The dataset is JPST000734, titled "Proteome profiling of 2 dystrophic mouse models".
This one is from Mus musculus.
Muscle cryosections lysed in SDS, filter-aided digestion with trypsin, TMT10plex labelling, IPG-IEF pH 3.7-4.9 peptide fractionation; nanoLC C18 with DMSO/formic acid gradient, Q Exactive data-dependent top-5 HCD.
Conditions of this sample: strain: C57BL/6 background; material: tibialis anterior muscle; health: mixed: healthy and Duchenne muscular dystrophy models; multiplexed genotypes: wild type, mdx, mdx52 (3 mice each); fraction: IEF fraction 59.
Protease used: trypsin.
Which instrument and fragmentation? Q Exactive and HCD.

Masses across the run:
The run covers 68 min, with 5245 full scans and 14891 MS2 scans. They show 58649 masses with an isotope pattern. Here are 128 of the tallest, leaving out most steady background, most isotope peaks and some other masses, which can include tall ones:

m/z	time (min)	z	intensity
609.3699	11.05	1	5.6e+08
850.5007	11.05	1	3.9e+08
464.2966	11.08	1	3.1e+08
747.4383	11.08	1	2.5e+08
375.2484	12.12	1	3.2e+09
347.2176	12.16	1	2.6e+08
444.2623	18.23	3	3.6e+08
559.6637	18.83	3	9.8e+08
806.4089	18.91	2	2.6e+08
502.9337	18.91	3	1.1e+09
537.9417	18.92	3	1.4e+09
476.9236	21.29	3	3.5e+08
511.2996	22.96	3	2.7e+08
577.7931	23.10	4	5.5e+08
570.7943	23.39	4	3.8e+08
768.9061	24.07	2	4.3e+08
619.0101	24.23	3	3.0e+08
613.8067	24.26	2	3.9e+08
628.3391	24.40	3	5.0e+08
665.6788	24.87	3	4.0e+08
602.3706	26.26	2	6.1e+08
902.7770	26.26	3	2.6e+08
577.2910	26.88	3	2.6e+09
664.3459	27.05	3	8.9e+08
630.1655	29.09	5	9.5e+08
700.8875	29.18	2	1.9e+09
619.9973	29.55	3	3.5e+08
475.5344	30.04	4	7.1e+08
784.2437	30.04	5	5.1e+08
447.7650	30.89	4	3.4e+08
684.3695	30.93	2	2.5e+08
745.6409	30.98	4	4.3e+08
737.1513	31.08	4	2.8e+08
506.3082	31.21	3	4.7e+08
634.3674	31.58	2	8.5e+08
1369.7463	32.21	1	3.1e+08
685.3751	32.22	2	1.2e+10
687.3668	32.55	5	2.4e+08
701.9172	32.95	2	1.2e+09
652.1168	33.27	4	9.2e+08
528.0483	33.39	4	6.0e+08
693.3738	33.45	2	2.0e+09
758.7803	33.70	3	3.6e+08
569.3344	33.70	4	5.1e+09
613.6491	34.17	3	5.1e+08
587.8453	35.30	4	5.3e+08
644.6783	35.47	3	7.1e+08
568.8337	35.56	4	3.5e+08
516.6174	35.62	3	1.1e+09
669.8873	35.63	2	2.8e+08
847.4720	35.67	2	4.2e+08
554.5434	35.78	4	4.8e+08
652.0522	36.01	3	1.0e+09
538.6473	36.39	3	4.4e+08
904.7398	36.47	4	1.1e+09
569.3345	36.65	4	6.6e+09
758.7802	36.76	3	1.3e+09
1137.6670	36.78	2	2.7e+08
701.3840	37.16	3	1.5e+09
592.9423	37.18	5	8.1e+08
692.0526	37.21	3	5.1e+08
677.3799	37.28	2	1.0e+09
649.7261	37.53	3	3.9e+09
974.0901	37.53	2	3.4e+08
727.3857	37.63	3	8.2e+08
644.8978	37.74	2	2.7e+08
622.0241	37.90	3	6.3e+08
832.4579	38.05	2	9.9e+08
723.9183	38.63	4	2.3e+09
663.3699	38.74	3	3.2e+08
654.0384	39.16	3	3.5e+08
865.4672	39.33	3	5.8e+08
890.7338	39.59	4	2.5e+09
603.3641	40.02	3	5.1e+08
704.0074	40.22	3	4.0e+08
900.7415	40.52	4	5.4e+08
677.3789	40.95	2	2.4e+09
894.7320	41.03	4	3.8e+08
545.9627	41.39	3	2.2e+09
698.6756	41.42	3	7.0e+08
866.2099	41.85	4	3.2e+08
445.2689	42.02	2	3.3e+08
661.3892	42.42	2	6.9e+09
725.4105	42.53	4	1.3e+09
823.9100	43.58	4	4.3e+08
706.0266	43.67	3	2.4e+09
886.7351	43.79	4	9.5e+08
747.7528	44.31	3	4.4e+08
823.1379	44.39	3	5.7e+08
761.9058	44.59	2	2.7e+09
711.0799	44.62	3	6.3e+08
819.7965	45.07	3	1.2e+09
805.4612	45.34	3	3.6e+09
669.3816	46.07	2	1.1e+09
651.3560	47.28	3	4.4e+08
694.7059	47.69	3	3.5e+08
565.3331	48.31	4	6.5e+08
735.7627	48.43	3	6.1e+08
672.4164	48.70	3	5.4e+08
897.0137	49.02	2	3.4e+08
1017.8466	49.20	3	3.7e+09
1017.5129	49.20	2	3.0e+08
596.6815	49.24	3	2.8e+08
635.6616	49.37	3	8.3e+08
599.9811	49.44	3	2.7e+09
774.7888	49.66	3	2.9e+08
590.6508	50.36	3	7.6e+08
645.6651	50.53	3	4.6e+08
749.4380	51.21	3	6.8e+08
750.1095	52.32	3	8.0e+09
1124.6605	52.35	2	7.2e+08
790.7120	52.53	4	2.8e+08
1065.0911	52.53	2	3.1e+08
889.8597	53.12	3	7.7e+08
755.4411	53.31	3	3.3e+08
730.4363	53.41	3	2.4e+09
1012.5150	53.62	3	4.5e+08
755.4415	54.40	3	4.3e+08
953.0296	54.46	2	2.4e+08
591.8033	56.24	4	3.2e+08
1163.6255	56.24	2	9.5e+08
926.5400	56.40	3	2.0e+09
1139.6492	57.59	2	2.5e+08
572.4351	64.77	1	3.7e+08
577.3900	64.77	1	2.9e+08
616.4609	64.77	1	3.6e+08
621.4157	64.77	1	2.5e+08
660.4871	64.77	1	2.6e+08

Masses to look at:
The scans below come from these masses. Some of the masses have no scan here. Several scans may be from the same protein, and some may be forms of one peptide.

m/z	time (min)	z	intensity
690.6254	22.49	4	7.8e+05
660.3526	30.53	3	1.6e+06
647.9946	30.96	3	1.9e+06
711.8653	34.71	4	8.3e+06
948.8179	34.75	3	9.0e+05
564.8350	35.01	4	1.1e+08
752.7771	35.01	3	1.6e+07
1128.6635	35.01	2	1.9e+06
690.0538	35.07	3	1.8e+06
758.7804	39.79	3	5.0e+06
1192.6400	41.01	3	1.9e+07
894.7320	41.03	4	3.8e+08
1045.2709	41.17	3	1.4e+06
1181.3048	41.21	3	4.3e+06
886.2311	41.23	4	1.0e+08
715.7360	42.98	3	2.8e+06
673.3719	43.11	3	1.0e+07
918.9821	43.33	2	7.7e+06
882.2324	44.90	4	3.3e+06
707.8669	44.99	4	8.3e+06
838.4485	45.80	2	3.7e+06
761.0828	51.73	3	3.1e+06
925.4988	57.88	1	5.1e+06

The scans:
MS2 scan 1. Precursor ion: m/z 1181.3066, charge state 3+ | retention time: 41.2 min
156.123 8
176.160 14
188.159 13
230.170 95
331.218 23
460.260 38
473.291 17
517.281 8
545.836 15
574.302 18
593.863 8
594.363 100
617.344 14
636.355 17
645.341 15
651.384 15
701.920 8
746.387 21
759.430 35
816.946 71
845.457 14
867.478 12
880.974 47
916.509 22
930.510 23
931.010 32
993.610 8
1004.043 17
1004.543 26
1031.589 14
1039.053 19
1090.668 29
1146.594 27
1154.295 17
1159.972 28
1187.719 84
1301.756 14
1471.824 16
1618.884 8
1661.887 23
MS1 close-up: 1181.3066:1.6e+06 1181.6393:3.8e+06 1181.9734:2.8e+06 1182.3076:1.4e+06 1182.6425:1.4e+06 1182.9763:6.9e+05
Rank 1: [TMT6plex]-TEGGATVTVK[TMT6plex]DDQVFSM[Oxidation]NPPK[TMT6plex]YD[Dehydrated]K[TMT6plex]
Confidence: fairly high, 90%
Source protein: Myosin-4 (Myh4, Q5SX39)
Marked peaks:
473.291,y2 +D[Dehydrated]K[TMT6plex]
636.355,y3 +Y
993.610,y4 +K[TMT6plex]
1090.668,y5 +P
545.836,y5++
1187.719,y6 +P
594.363,y6++
1301.756,y7 +N
651.384,y7++
331.218,b1 +[TMT6plex]-T
460.260,b2 +E
517.281,b3 +G
574.302,b4 +G
645.341,b5 +A
746.387,b6 +T
845.457,b7 +V
701.920,b10++ +TVK[TMT6plex]
759.430,b11++ +D
816.946,b12++ +D
880.974,b13++ +Q
930.510,b14++ +V
1004.043,b15++ +F
1471.824,y9-CH4SO
1039.053,b16-NH3++
617.344,a5
1159.972,p-CH4SO+++
230.170,whole tag
931.010,b14++ isotope
1004.543,b15++ isotope

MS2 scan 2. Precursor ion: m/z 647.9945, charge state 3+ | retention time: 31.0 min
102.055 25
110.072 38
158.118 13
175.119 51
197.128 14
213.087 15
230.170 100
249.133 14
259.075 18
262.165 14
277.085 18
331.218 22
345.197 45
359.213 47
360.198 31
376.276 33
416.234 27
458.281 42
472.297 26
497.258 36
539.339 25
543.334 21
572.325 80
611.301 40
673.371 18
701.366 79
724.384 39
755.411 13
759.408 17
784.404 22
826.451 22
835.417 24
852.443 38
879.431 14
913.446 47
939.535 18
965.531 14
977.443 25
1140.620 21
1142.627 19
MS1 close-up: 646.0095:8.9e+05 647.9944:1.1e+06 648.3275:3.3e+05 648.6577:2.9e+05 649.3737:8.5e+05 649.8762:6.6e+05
Rank 1: [TMT6plex]-DLNEM[Oxidation]EIQLNHANR
Confidence: high, 99%
Source protein: Myosin-4 (Myh4, Q5SX39) (or a close relative)
Marked peaks:
175.119,y1 +R
360.198,y3 +AN
497.258,y4 +H
249.133,y4++
611.301,y5 +N
724.384,y6 +L
852.443,y7 +Q
965.531,y8 +I
345.197,b1 +[TMT6plex]-D
458.281,b2 +L
572.325,b3 +N
701.366,b4 +E
977.443,b6 +M[Oxidation]E
835.417,y7-NH3
784.404,b5-CH4SO
913.446,b6-CH4SO
673.371,a4
259.075,int(EM[Oxidation]-H2O)
277.085,int(EM[Oxidation])
102.055,imm(E)
110.072,imm(H)
230.170,whole tag

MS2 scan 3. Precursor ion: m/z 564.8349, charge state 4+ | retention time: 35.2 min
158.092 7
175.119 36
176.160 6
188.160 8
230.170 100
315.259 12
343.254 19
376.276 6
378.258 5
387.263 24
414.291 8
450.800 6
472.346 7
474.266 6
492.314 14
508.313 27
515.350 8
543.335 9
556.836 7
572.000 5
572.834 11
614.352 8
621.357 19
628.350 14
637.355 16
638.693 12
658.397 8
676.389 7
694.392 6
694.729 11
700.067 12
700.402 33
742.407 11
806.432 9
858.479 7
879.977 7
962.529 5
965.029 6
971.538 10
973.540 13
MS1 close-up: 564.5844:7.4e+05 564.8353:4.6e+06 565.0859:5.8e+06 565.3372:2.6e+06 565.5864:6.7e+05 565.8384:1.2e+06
Rank 1: [TMT6plex]-IAEK[TMT6plex]DEEID[Dehydrated]QLK[TMT6plex]R
Confidence: fairly high, 85%
Not ruled out: another sequence or form (very low, 15%)
Source protein: Myosin-4 (Myh4, Q5SX39) (or a close relative)
Marked peaks:
175.119,y1 +R
387.263,y4++ +QLK[TMT6plex]
492.314,y6++ +ID[Dehydrated]
556.836,y7++ +E
621.357,y8++ +E
572.000,y10+++ +K[TMT6plex]D
638.693,y12+++ +AE
343.254,b1 +[TMT6plex]-I
414.291,b2 +A
543.335,b3 +E
450.800,b4++ +K[TMT6plex]
508.313,b5++ +D
572.834,b6++ +E
637.355,b7++ +E
742.407,b9++ +ID[Dehydrated]
806.432,b10++ +Q
158.092,y1-NH3
515.350,y2-NH3
628.350,b7-H2O++
315.259,a1
230.170,whole tag

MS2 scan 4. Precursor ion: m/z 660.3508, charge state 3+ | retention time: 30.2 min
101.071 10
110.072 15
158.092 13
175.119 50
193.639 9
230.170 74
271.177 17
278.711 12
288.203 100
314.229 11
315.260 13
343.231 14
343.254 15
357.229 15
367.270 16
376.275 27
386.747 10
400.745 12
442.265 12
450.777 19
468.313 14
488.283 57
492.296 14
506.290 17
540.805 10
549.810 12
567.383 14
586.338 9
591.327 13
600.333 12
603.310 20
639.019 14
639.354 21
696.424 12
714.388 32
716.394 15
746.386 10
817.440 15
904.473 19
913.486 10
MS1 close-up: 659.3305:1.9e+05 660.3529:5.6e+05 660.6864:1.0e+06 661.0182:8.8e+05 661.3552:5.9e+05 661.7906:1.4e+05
Rank 1: [TMT6plex]-RVVESM[Oxidation]QSTLDAEIR
Confidence: high, 99%
Source protein: Myosin-4 (Myh4, Q5SX39) (or a close relative)
Marked peaks:
175.119,y1 +R
288.203,y2 +I
488.283,y4 +AE
603.310,y5 +D
716.394,y6 +L
817.440,y7 +T
904.473,y8 +S
193.639,b1++ +[TMT6plex]-R
357.229,b4++ +VVE
400.745,b5++ +S
746.386,b11++
158.092,y1-NH3
271.177,y2-NH3
468.313,b2-NH3
567.383,b3-NH3
696.424,b4-NH3
639.019,p-CH4SO+++
101.071,imm(Q)
230.170,whole tag
639.354,p-CH4SO+++ isotope

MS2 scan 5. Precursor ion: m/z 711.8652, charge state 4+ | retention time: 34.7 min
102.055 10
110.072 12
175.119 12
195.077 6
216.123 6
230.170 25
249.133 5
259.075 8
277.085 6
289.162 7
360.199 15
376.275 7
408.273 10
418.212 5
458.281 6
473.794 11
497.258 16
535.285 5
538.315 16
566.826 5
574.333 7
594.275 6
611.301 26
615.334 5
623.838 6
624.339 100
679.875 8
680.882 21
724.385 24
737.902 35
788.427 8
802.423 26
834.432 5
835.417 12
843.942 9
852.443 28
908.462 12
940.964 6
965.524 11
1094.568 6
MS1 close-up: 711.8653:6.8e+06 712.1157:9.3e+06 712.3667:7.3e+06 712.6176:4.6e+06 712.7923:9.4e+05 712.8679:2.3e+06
Relative to scan 2, the neutral mass is about 902.47 Da heavier. Recurring here: scan 2's y1, y3, y4, y4++, y5, y6, y7 and y8.
Rank 1: [TMT6plex]-K[Succinyl]K[TMT6plex]MEGDLNEM[Oxidation]EIQLNHANR
Confidence: fairly high, 90%
Source protein: Myosin-4 (Myh4, Q5SX39) (or a close relative)
Marked peaks:
175.119,y1 +R
289.162,y2 +N
360.199,y3 +A
497.258,y4 +H
249.133,y4++
611.301,y5 +N
724.385,y6 +L
852.443,y7 +Q
965.524,y8 +I
1094.568,y9 +E
458.281,b1 +[TMT6plex]-K[Succinyl]
408.273,b2++ +K[TMT6plex]
473.794,b3++ +M
538.315,b4++ +E
566.826,b5++ +G
624.339,b6++ +D
680.882,b7++ +L
737.902,b8++ +N
802.423,b9++ +E
535.285,b9+++
594.275,y5-NH3
835.417,y7-NH3
418.212,y7-NH3++
615.334,b6-H2O++
259.075,int(EM[Oxidation]-H2O)
277.085,int(EM[Oxidation])
102.055,imm(E)
110.072,imm(H)
230.170,whole tag

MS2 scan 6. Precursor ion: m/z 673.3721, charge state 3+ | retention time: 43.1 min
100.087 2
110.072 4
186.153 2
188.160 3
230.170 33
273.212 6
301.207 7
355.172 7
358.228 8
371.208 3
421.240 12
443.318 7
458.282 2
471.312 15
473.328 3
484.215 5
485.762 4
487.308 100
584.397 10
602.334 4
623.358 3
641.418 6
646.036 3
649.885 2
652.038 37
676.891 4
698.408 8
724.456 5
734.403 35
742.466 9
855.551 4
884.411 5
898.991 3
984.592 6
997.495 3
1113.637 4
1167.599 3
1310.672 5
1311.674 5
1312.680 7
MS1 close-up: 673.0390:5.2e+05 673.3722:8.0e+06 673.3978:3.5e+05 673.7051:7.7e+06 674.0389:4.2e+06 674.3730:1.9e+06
Rank 1: [TMT6plex]-AGLLGTLEEM[Oxidation]RDE[Dehydrated]K[TMT6plex]
Confidence: medium, 70%
Not ruled out: [TMT6plex]-AGLLGTLEEM[Oxidation]RD[Dehydrated]EK[TMT6plex] (very low, 15%)
Too few site-determining ions to place the modification firmly.
Source protein: Myosin-4 (Myh4, Q5SX39)
Marked peaks for the leading candidate:
487.308,y2 +E[Dehydrated]K[TMT6plex]
602.334,y3 +D
301.207,b1 +[TMT6plex]-A
358.228,b2 +G
471.312,b3 +L
584.397,b4 +L
641.418,b5 +G
742.466,b6 +T
855.551,b7 +L
984.592,b8 +E
1113.637,b9 +E
371.208,y4-NH3++
724.456,b6-H2O
273.212,a1
443.318,a3
652.038,p-CH4SO+++
230.170,whole tag

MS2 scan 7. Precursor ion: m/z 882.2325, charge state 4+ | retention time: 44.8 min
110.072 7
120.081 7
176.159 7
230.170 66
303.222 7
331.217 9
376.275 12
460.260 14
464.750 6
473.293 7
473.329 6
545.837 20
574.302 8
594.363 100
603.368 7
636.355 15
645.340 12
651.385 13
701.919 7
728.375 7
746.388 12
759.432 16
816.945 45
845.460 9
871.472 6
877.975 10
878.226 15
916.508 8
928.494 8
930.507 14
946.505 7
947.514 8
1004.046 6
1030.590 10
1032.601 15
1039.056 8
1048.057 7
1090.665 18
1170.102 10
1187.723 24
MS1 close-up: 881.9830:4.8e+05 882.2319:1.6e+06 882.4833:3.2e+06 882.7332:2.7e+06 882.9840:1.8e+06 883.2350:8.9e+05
Compared with scan 1, this peptide measures about 16.00 Da lighter. Recurring here: scan 1's b15++, y2, y3, y5, y5++, y6, y6++ and y7++.
Rank 1: [TMT6plex]-TEGGATVTVK[TMT6plex]DDQVFSMNPPK[TMT6plex]YD[Dehydrated]K[TMT6plex]
Confidence: fairly high, 90%
Source protein: Myosin-4 (Myh4, Q5SX39)
Marked peaks:
376.275,y1 +K[TMT6plex]
473.293,y2 +D[Dehydrated]
636.355,y3 +Y
1090.665,y5 +PK[TMT6plex]
545.837,y5++
1187.723,y6 +P
594.363,y6++
651.385,y7++ +N
947.514,y12++
331.217,b1 +[TMT6plex]-T
460.260,b2 +E
574.302,b4 +GG
645.340,b5 +A
746.388,b6 +T
845.460,b7 +V
946.505,b8 +T
701.919,b10++ +VK[TMT6plex]
759.432,b11++ +D
816.945,b12++ +D
930.507,b14++ +QV
1004.046,b15++ +F
1170.102,b18++ +SMN
728.375,b6-H2O
928.494,b8-H2O
303.222,a1
877.975,p-NH3++++
120.081,imm(F)
230.170,whole tag
878.226,p-NH3++++ isotope

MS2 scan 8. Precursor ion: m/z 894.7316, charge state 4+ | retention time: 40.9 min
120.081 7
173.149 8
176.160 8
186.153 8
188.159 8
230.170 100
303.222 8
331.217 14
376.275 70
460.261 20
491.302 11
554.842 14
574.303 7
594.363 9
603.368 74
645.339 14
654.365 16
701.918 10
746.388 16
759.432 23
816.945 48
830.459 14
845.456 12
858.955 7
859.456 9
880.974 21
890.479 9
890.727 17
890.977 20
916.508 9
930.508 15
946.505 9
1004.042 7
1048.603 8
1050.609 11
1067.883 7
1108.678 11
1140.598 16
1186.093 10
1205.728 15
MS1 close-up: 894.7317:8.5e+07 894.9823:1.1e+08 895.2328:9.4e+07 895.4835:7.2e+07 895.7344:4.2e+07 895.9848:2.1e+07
Against scan 7, the neutral mass is about 50.00 Da heavier. Recurring here: scan 7's b7, b8, b10++, b11++, b12++, b14++, b15++ and y1.
Rank 1: [TMT6plex]-TEGGATVTVK[TMT6plex]DDQVFSM[Dioxidation]NPPK[TMT6plex]YDK[TMT6plex]
Confidence: fairly high, 85%
Not ruled out: another sequence or form (very low, 15%)
Source protein: Myosin-4 (Myh4, Q5SX39)
Marked peaks:
376.275,y1 +K[TMT6plex]
491.302,y2 +D
654.365,y3 +Y
1108.678,y5 +PK[TMT6plex]
554.842,y5++
1205.728,y6 +P
603.368,y6++
858.955,y10++
331.217,b1 +[TMT6plex]-T
460.261,b2 +E
574.303,b4 +GG
645.339,b5 +A
746.388,b6 +T
845.456,b7 +V
946.505,b8 +T
701.918,b10++ +VK[TMT6plex]
759.432,b11++ +D
816.945,b12++ +D
880.974,b13++ +Q
930.508,b14++ +V
1004.042,b15++ +F
1186.093,b18++ +SM[Dioxidation]N
594.363,y6-H2O++
303.222,a1
890.479,p-NH3++++
830.459,int(PPK[TMT6plex]YD)
120.081,imm(F)
230.170,whole tag
859.456,y10++ isotope
890.727,p-NH3++++ isotope
890.977,p-NH3++++ 2nd isotope

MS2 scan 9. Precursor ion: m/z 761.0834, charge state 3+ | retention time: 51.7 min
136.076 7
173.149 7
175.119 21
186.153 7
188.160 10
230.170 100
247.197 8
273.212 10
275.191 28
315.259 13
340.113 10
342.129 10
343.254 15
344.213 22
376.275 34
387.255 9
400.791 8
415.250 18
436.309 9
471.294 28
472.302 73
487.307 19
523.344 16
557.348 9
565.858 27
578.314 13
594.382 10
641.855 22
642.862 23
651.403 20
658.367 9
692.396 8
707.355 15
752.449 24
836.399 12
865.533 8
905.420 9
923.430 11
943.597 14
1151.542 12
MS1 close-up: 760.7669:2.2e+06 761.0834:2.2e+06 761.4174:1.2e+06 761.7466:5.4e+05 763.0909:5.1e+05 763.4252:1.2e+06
Rank 1: [TMT6plex]-NAYEESLDQLE[Methyl]TLK[TMT6plex]R
Confidence: fairly high, 85%
Not ruled out: another sequence or form (very low, 15%)
Source protein: Myosin-4 (Myh4, Q5SX39) (or a close relative)
Marked peaks:
175.119,y1 +R
565.858,y7++
344.213,b1 +[TMT6plex]-N
415.250,b2 +A
578.314,b3 +Y
707.355,b4 +E
836.399,b5 +E
923.430,b6 +S
1151.542,b8 +LD
557.348,y7-NH3++
905.420,b6-H2O
387.255,a2
136.076,imm(Y)
230.170,whole tag

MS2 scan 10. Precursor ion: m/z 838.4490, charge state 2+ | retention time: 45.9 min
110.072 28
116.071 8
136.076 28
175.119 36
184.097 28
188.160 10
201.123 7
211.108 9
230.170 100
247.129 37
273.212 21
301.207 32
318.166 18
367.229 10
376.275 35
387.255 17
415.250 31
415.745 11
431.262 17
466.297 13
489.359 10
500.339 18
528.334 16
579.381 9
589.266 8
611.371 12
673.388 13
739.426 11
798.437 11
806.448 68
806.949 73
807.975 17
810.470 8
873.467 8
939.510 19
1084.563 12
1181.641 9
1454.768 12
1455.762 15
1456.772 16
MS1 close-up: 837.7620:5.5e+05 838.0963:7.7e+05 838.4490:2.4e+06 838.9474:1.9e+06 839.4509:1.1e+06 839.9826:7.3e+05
Rank 1: [TMT6plex]-ANLM[Oxidation]QAEIEE[Methyl]LR
Confidence: fairly high, 85%
Not ruled out: another sequence or form (very low, 15%)
Source protein: Myosin-4 (Myh4, Q5SX39)
Marked peaks:
175.119,y1 +R
431.262,y3 +E[Methyl]L
673.388,y5 +IE
873.467,y7 +AE
301.207,b1 +[TMT6plex]-A
415.250,b2 +N
528.334,b3 +L
1084.563,y9-CH4SO
611.371,b4-CH4SO
739.426,b5-CH4SO
810.470,b6-CH4SO
939.510,b7-CH4SO
1181.641,b9-CH4SO
273.212,a1
387.255,a2
500.339,a3
806.448,p-CH4SO++
230.170,whole tag
806.949,p-CH4SO++ isotope

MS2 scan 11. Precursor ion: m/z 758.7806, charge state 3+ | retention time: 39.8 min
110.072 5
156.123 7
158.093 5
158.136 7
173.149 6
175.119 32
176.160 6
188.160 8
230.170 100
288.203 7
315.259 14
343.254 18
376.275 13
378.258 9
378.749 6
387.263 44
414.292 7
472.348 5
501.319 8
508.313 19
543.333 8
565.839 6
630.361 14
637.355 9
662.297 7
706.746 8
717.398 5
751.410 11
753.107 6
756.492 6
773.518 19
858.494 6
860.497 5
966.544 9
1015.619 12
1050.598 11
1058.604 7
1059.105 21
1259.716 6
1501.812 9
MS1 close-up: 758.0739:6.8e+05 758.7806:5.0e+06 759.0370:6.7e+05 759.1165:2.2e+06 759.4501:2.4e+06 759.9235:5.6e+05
Relative to scan 3, this peptide measures about 18.01 Da heavier. Recurring here: scan 3's b1, b2, b3, b5++, b7++, y1 and y4++. Shifted by that mass, divided by the ion's charge: that scan's b9++ to 751.410, y6++ to 501.319, y7++ to 565.839, y8++ to 630.361.
Rank 1: [TMT6plex]-IAEK[TMT6plex]DEEIDQLK[TMT6plex]R
Confidence: high, 99%
Source protein: Myosin-4 (Myh4, Q5SX39) (or a close relative)
Marked peaks:
175.119,y1 +R
773.518,y4 +QLK[TMT6plex]
387.263,y4++
501.319,y6++ +ID
565.839,y7++ +E
1259.716,y8 +E
630.361,y8++
966.544,y12++
343.254,b1 +[TMT6plex]-I
414.292,b2 +A
543.333,b3 +E
1015.619,b5 +K[TMT6plex]D
508.313,b5++
637.355,b7++ +EE
1501.812,b9 +ID
751.410,b9++
158.093,y1-NH3
756.492,y4-NH3
378.749,y4-NH3++
315.259,a1
753.107,p-NH3+++
230.170,whole tag

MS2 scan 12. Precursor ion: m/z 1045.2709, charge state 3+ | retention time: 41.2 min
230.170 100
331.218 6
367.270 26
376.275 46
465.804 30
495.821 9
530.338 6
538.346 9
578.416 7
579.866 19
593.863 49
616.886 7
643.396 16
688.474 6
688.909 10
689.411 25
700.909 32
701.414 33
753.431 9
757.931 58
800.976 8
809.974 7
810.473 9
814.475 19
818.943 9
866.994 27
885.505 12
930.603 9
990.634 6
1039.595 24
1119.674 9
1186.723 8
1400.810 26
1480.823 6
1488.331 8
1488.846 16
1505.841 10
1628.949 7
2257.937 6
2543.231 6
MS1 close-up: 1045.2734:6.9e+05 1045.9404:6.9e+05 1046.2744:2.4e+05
Rank 1: [TMT6plex]-TK[TMT6plex]LEQQVDDLEGSLEQEK[TMT6plex]K[TMT6plex]
Confidence: fairly high, 90%
Source protein: Myosin-4 (Myh4, Q5SX39) (or a close relative)
Marked peaks:
376.275,y1 +K[TMT6plex]
367.270,y2++ +K[TMT6plex]
990.634,y4 +QE
495.821,y4++
1119.674,y5 +E
616.886,y6++ +L
688.909,y8++ +GS
753.431,y9++ +E
809.974,y10++ +L
331.218,b1 +[TMT6plex]-T
688.474,b2 +K[TMT6plex]
930.603,b4 +LE
465.804,b4++
1186.723,b6 +QQ
593.863,b6++
643.396,b7++ +V
1400.810,b8 +D
700.909,b8++
800.976,y10-H2O++
1039.595,p-NH3+++
230.170,whole tag
701.414,b8++ isotope
810.473,y10++ isotope

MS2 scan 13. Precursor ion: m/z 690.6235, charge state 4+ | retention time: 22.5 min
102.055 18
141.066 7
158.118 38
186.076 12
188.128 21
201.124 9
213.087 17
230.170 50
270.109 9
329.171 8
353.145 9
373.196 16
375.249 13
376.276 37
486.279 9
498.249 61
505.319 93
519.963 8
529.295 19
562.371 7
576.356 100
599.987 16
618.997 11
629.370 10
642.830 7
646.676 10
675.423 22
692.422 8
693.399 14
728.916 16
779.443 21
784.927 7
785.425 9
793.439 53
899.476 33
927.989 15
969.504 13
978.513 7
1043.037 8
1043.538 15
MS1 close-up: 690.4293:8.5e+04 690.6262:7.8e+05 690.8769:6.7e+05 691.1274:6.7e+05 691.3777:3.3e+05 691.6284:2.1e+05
Rank 1: none found

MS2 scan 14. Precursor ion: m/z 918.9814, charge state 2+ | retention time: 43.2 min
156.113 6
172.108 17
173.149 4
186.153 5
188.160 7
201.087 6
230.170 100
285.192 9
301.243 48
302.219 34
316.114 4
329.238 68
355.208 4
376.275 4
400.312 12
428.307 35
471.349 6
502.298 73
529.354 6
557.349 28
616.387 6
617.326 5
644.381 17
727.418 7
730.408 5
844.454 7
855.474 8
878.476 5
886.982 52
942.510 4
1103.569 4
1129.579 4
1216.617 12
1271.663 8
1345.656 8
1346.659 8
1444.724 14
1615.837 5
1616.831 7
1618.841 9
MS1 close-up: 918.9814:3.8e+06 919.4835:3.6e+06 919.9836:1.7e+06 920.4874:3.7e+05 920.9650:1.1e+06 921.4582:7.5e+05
Rank 1: [TMT6plex]-VVESM[Oxidation]QSTLDAEIR[Methyl]
Confidence: fairly high, 85%
Not ruled out: another sequence or form (very low, 15%)
Source protein: Myosin-4 (Myh4, Q5SX39) (or a close relative)
Marked peaks:
302.219,y2 +IR[Methyl]
502.298,y4 +AE
617.326,y5 +D
730.408,y6 +L
329.238,b1 +[TMT6plex]-V
428.307,b2 +V
557.349,b3 +E
644.381,b4 +S
172.108,y1-NH3
285.192,y2-NH3
1129.579,y10-CH4SO
1216.617,y11-CH4SO
1345.656,y12-CH4SO
1444.724,y13-CH4SO
727.418,b5-CH4SO
855.474,b6-CH4SO
942.510,b7-CH4SO
1271.663,b10-CH4SO
301.243,a1
400.312,a2
529.354,a3
616.387,a4
886.982,p-CH4SO++
201.087,int(AE)
316.114,int(DAE)
230.170,whole tag
1346.659,y12-CH4SO isotope

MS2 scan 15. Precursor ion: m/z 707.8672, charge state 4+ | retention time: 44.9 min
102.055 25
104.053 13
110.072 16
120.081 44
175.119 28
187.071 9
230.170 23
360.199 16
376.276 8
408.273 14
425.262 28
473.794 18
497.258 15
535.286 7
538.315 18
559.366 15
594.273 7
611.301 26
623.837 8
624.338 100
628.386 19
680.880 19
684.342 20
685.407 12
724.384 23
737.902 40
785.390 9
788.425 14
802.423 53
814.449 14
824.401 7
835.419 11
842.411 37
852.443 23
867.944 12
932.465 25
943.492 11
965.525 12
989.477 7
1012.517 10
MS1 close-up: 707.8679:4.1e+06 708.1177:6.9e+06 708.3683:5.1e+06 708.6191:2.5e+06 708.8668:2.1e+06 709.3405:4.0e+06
Relative to scan 5, this peptide measures about 15.99 Da lighter. Recurring here: scan 5's b9+++, y1, y3, y4, y5, y6, y7 and y8.
Rank 1: [TMT6plex]-K[Succinyl]K[TMT6plex]MEGDLNEMEIQLNHANR
Confidence: fairly high, 85%
Not ruled out: another sequence or form (very low, 15%)
Source protein: Myosin-4 (Myh4, Q5SX39) (or a close relative)
Marked peaks:
175.119,y1 +R
360.199,y3 +AN
497.258,y4 +H
611.301,y5 +N
724.384,y6 +L
852.443,y7 +Q
965.525,y8 +I
408.273,b2++ +[TMT6plex]-K[Succinyl]K[TMT6plex]
473.794,b3++ +M
538.315,b4++ +E
624.338,b6++ +GD
680.880,b7++ +L
737.902,b8++ +N
802.423,b9++ +E
535.286,b9+++
867.944,b10++ +M
932.465,b11++ +E
594.273,y5-NH3
835.419,y7-NH3
943.492,p+++
187.071,int(EG)
102.055,imm(E)
104.053,imm(M)
110.072,imm(H)
230.170,whole tag

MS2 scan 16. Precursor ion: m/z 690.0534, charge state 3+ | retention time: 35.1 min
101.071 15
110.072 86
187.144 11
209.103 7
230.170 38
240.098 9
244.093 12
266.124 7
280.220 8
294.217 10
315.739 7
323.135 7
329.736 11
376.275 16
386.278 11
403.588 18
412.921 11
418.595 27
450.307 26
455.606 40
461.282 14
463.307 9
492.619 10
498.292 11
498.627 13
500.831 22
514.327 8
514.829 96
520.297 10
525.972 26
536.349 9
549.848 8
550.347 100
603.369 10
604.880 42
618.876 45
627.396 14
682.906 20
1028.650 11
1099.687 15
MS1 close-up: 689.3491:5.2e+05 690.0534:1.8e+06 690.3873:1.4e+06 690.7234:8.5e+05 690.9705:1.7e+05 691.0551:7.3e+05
Rank 1: [TMT6plex]-K[TMT6plex]ALQEAHQQTLDDL
Confidence: high, 99%
Source protein: Myosin-4 (Myh4, Q5SX39) (or a close relative)
Marked peaks:
294.217,b1++ +[TMT6plex]-K[TMT6plex]
329.736,b2++ +A
386.278,b3++ +L
450.307,b4++ +Q
1028.650,b5 +E
514.829,b5++
1099.687,b6 +A
550.347,b6++
618.876,b7++ +H
682.906,b8++ +Q
209.103,int(AH)
266.124,int(HQ)
101.071,imm(Q)
110.072,imm(H)
230.170,whole tag

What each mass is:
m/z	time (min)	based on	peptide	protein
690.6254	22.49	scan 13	not assigned	-
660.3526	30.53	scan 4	[TMT6plex]-RVVESM[Oxidation]QSTLDAEIR	Myh4 (or a close relative)
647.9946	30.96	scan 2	[TMT6plex]-DLNEM[Oxidation]EIQLNHANR	Myh4 (or a close relative)
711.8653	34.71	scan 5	[TMT6plex]-K[Succinyl]K[TMT6plex]MEGDLNEM[Oxidation]EIQLNHANR	Myh4 (or a close relative)
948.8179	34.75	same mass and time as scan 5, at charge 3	[TMT6plex]-K[Succinyl]K[TMT6plex]MEGDLNEM[Oxidation]EIQLNHANR	Myh4 (or a close relative)
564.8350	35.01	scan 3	[TMT6plex]-IAEK[TMT6plex]DEEID[Dehydrated]QLK[TMT6plex]R	Myh4 (or a close relative)
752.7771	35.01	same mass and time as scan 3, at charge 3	[TMT6plex]-IAEK[TMT6plex]DEEID[Dehydrated]QLK[TMT6plex]R	Myh4 (or a close relative)
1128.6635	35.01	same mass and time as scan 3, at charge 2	[TMT6plex]-IAEK[TMT6plex]DEEID[Dehydrated]QLK[TMT6plex]R	Myh4 (or a close relative)
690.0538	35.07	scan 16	[TMT6plex]-K[TMT6plex]ALQEAHQQTLDDL	Myh4 (or a close relative)
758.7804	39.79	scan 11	[TMT6plex]-IAEK[TMT6plex]DEEIDQLK[TMT6plex]R	Myh4 (or a close relative)
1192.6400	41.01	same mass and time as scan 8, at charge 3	[TMT6plex]-TEGGATVTVK[TMT6plex]DDQVFSM[Dioxidation]NPPK[TMT6plex]YDK[TMT6plex]	Myh4
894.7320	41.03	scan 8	[TMT6plex]-TEGGATVTVK[TMT6plex]DDQVFSM[Dioxidation]NPPK[TMT6plex]YDK[TMT6plex]	Myh4
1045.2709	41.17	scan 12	[TMT6plex]-TK[TMT6plex]LEQQVDDLEGSLEQEK[TMT6plex]K[TMT6plex]	Myh4 (or a close relative)
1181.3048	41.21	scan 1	[TMT6plex]-TEGGATVTVK[TMT6plex]DDQVFSM[Oxidation]NPPK[TMT6plex]YD[Dehydrated]K[TMT6plex]	Myh4
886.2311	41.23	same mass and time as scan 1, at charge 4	[TMT6plex]-TEGGATVTVK[TMT6plex]DDQVFSM[Oxidation]NPPK[TMT6plex]YD[Dehydrated]K[TMT6plex]	Myh4
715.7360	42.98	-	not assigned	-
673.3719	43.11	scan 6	[TMT6plex]-AGLLGTLEEM[Oxidation]RDE[Dehydrated]K[TMT6plex] (site uncertain)	Myh4
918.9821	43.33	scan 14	[TMT6plex]-VVESM[Oxidation]QSTLDAEIR[Methyl]	Myh4 (or a close relative)
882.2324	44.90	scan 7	[TMT6plex]-TEGGATVTVK[TMT6plex]DDQVFSMNPPK[TMT6plex]YD[Dehydrated]K[TMT6plex]	Myh4
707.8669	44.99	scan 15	[TMT6plex]-K[Succinyl]K[TMT6plex]MEGDLNEMEIQLNHANR	Myh4 (or a close relative)
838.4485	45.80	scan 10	[TMT6plex]-ANLM[Oxidation]QAEIEE[Methyl]LR	Myh4
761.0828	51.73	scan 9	[TMT6plex]-NAYEESLDQLE[Methyl]TLK[TMT6plex]R	Myh4 (or a close relative)
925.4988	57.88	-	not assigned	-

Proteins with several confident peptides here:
- Scans 1, 2, 3, 4, 5, 6, 7, 8, 9, 10, 11, 12, 14, 15 and 16: 11 peptides of Myosin-4 (Myh4, Q5SX39). These scans cover residues 64-87, 771-784, 1001-1014, 1029-1047, 1490-1504, 1580-1592, 1596-1610, 1620-1638 and 1682-1693 of its 1939 residues. 8 of the peptides could also come from a close relative.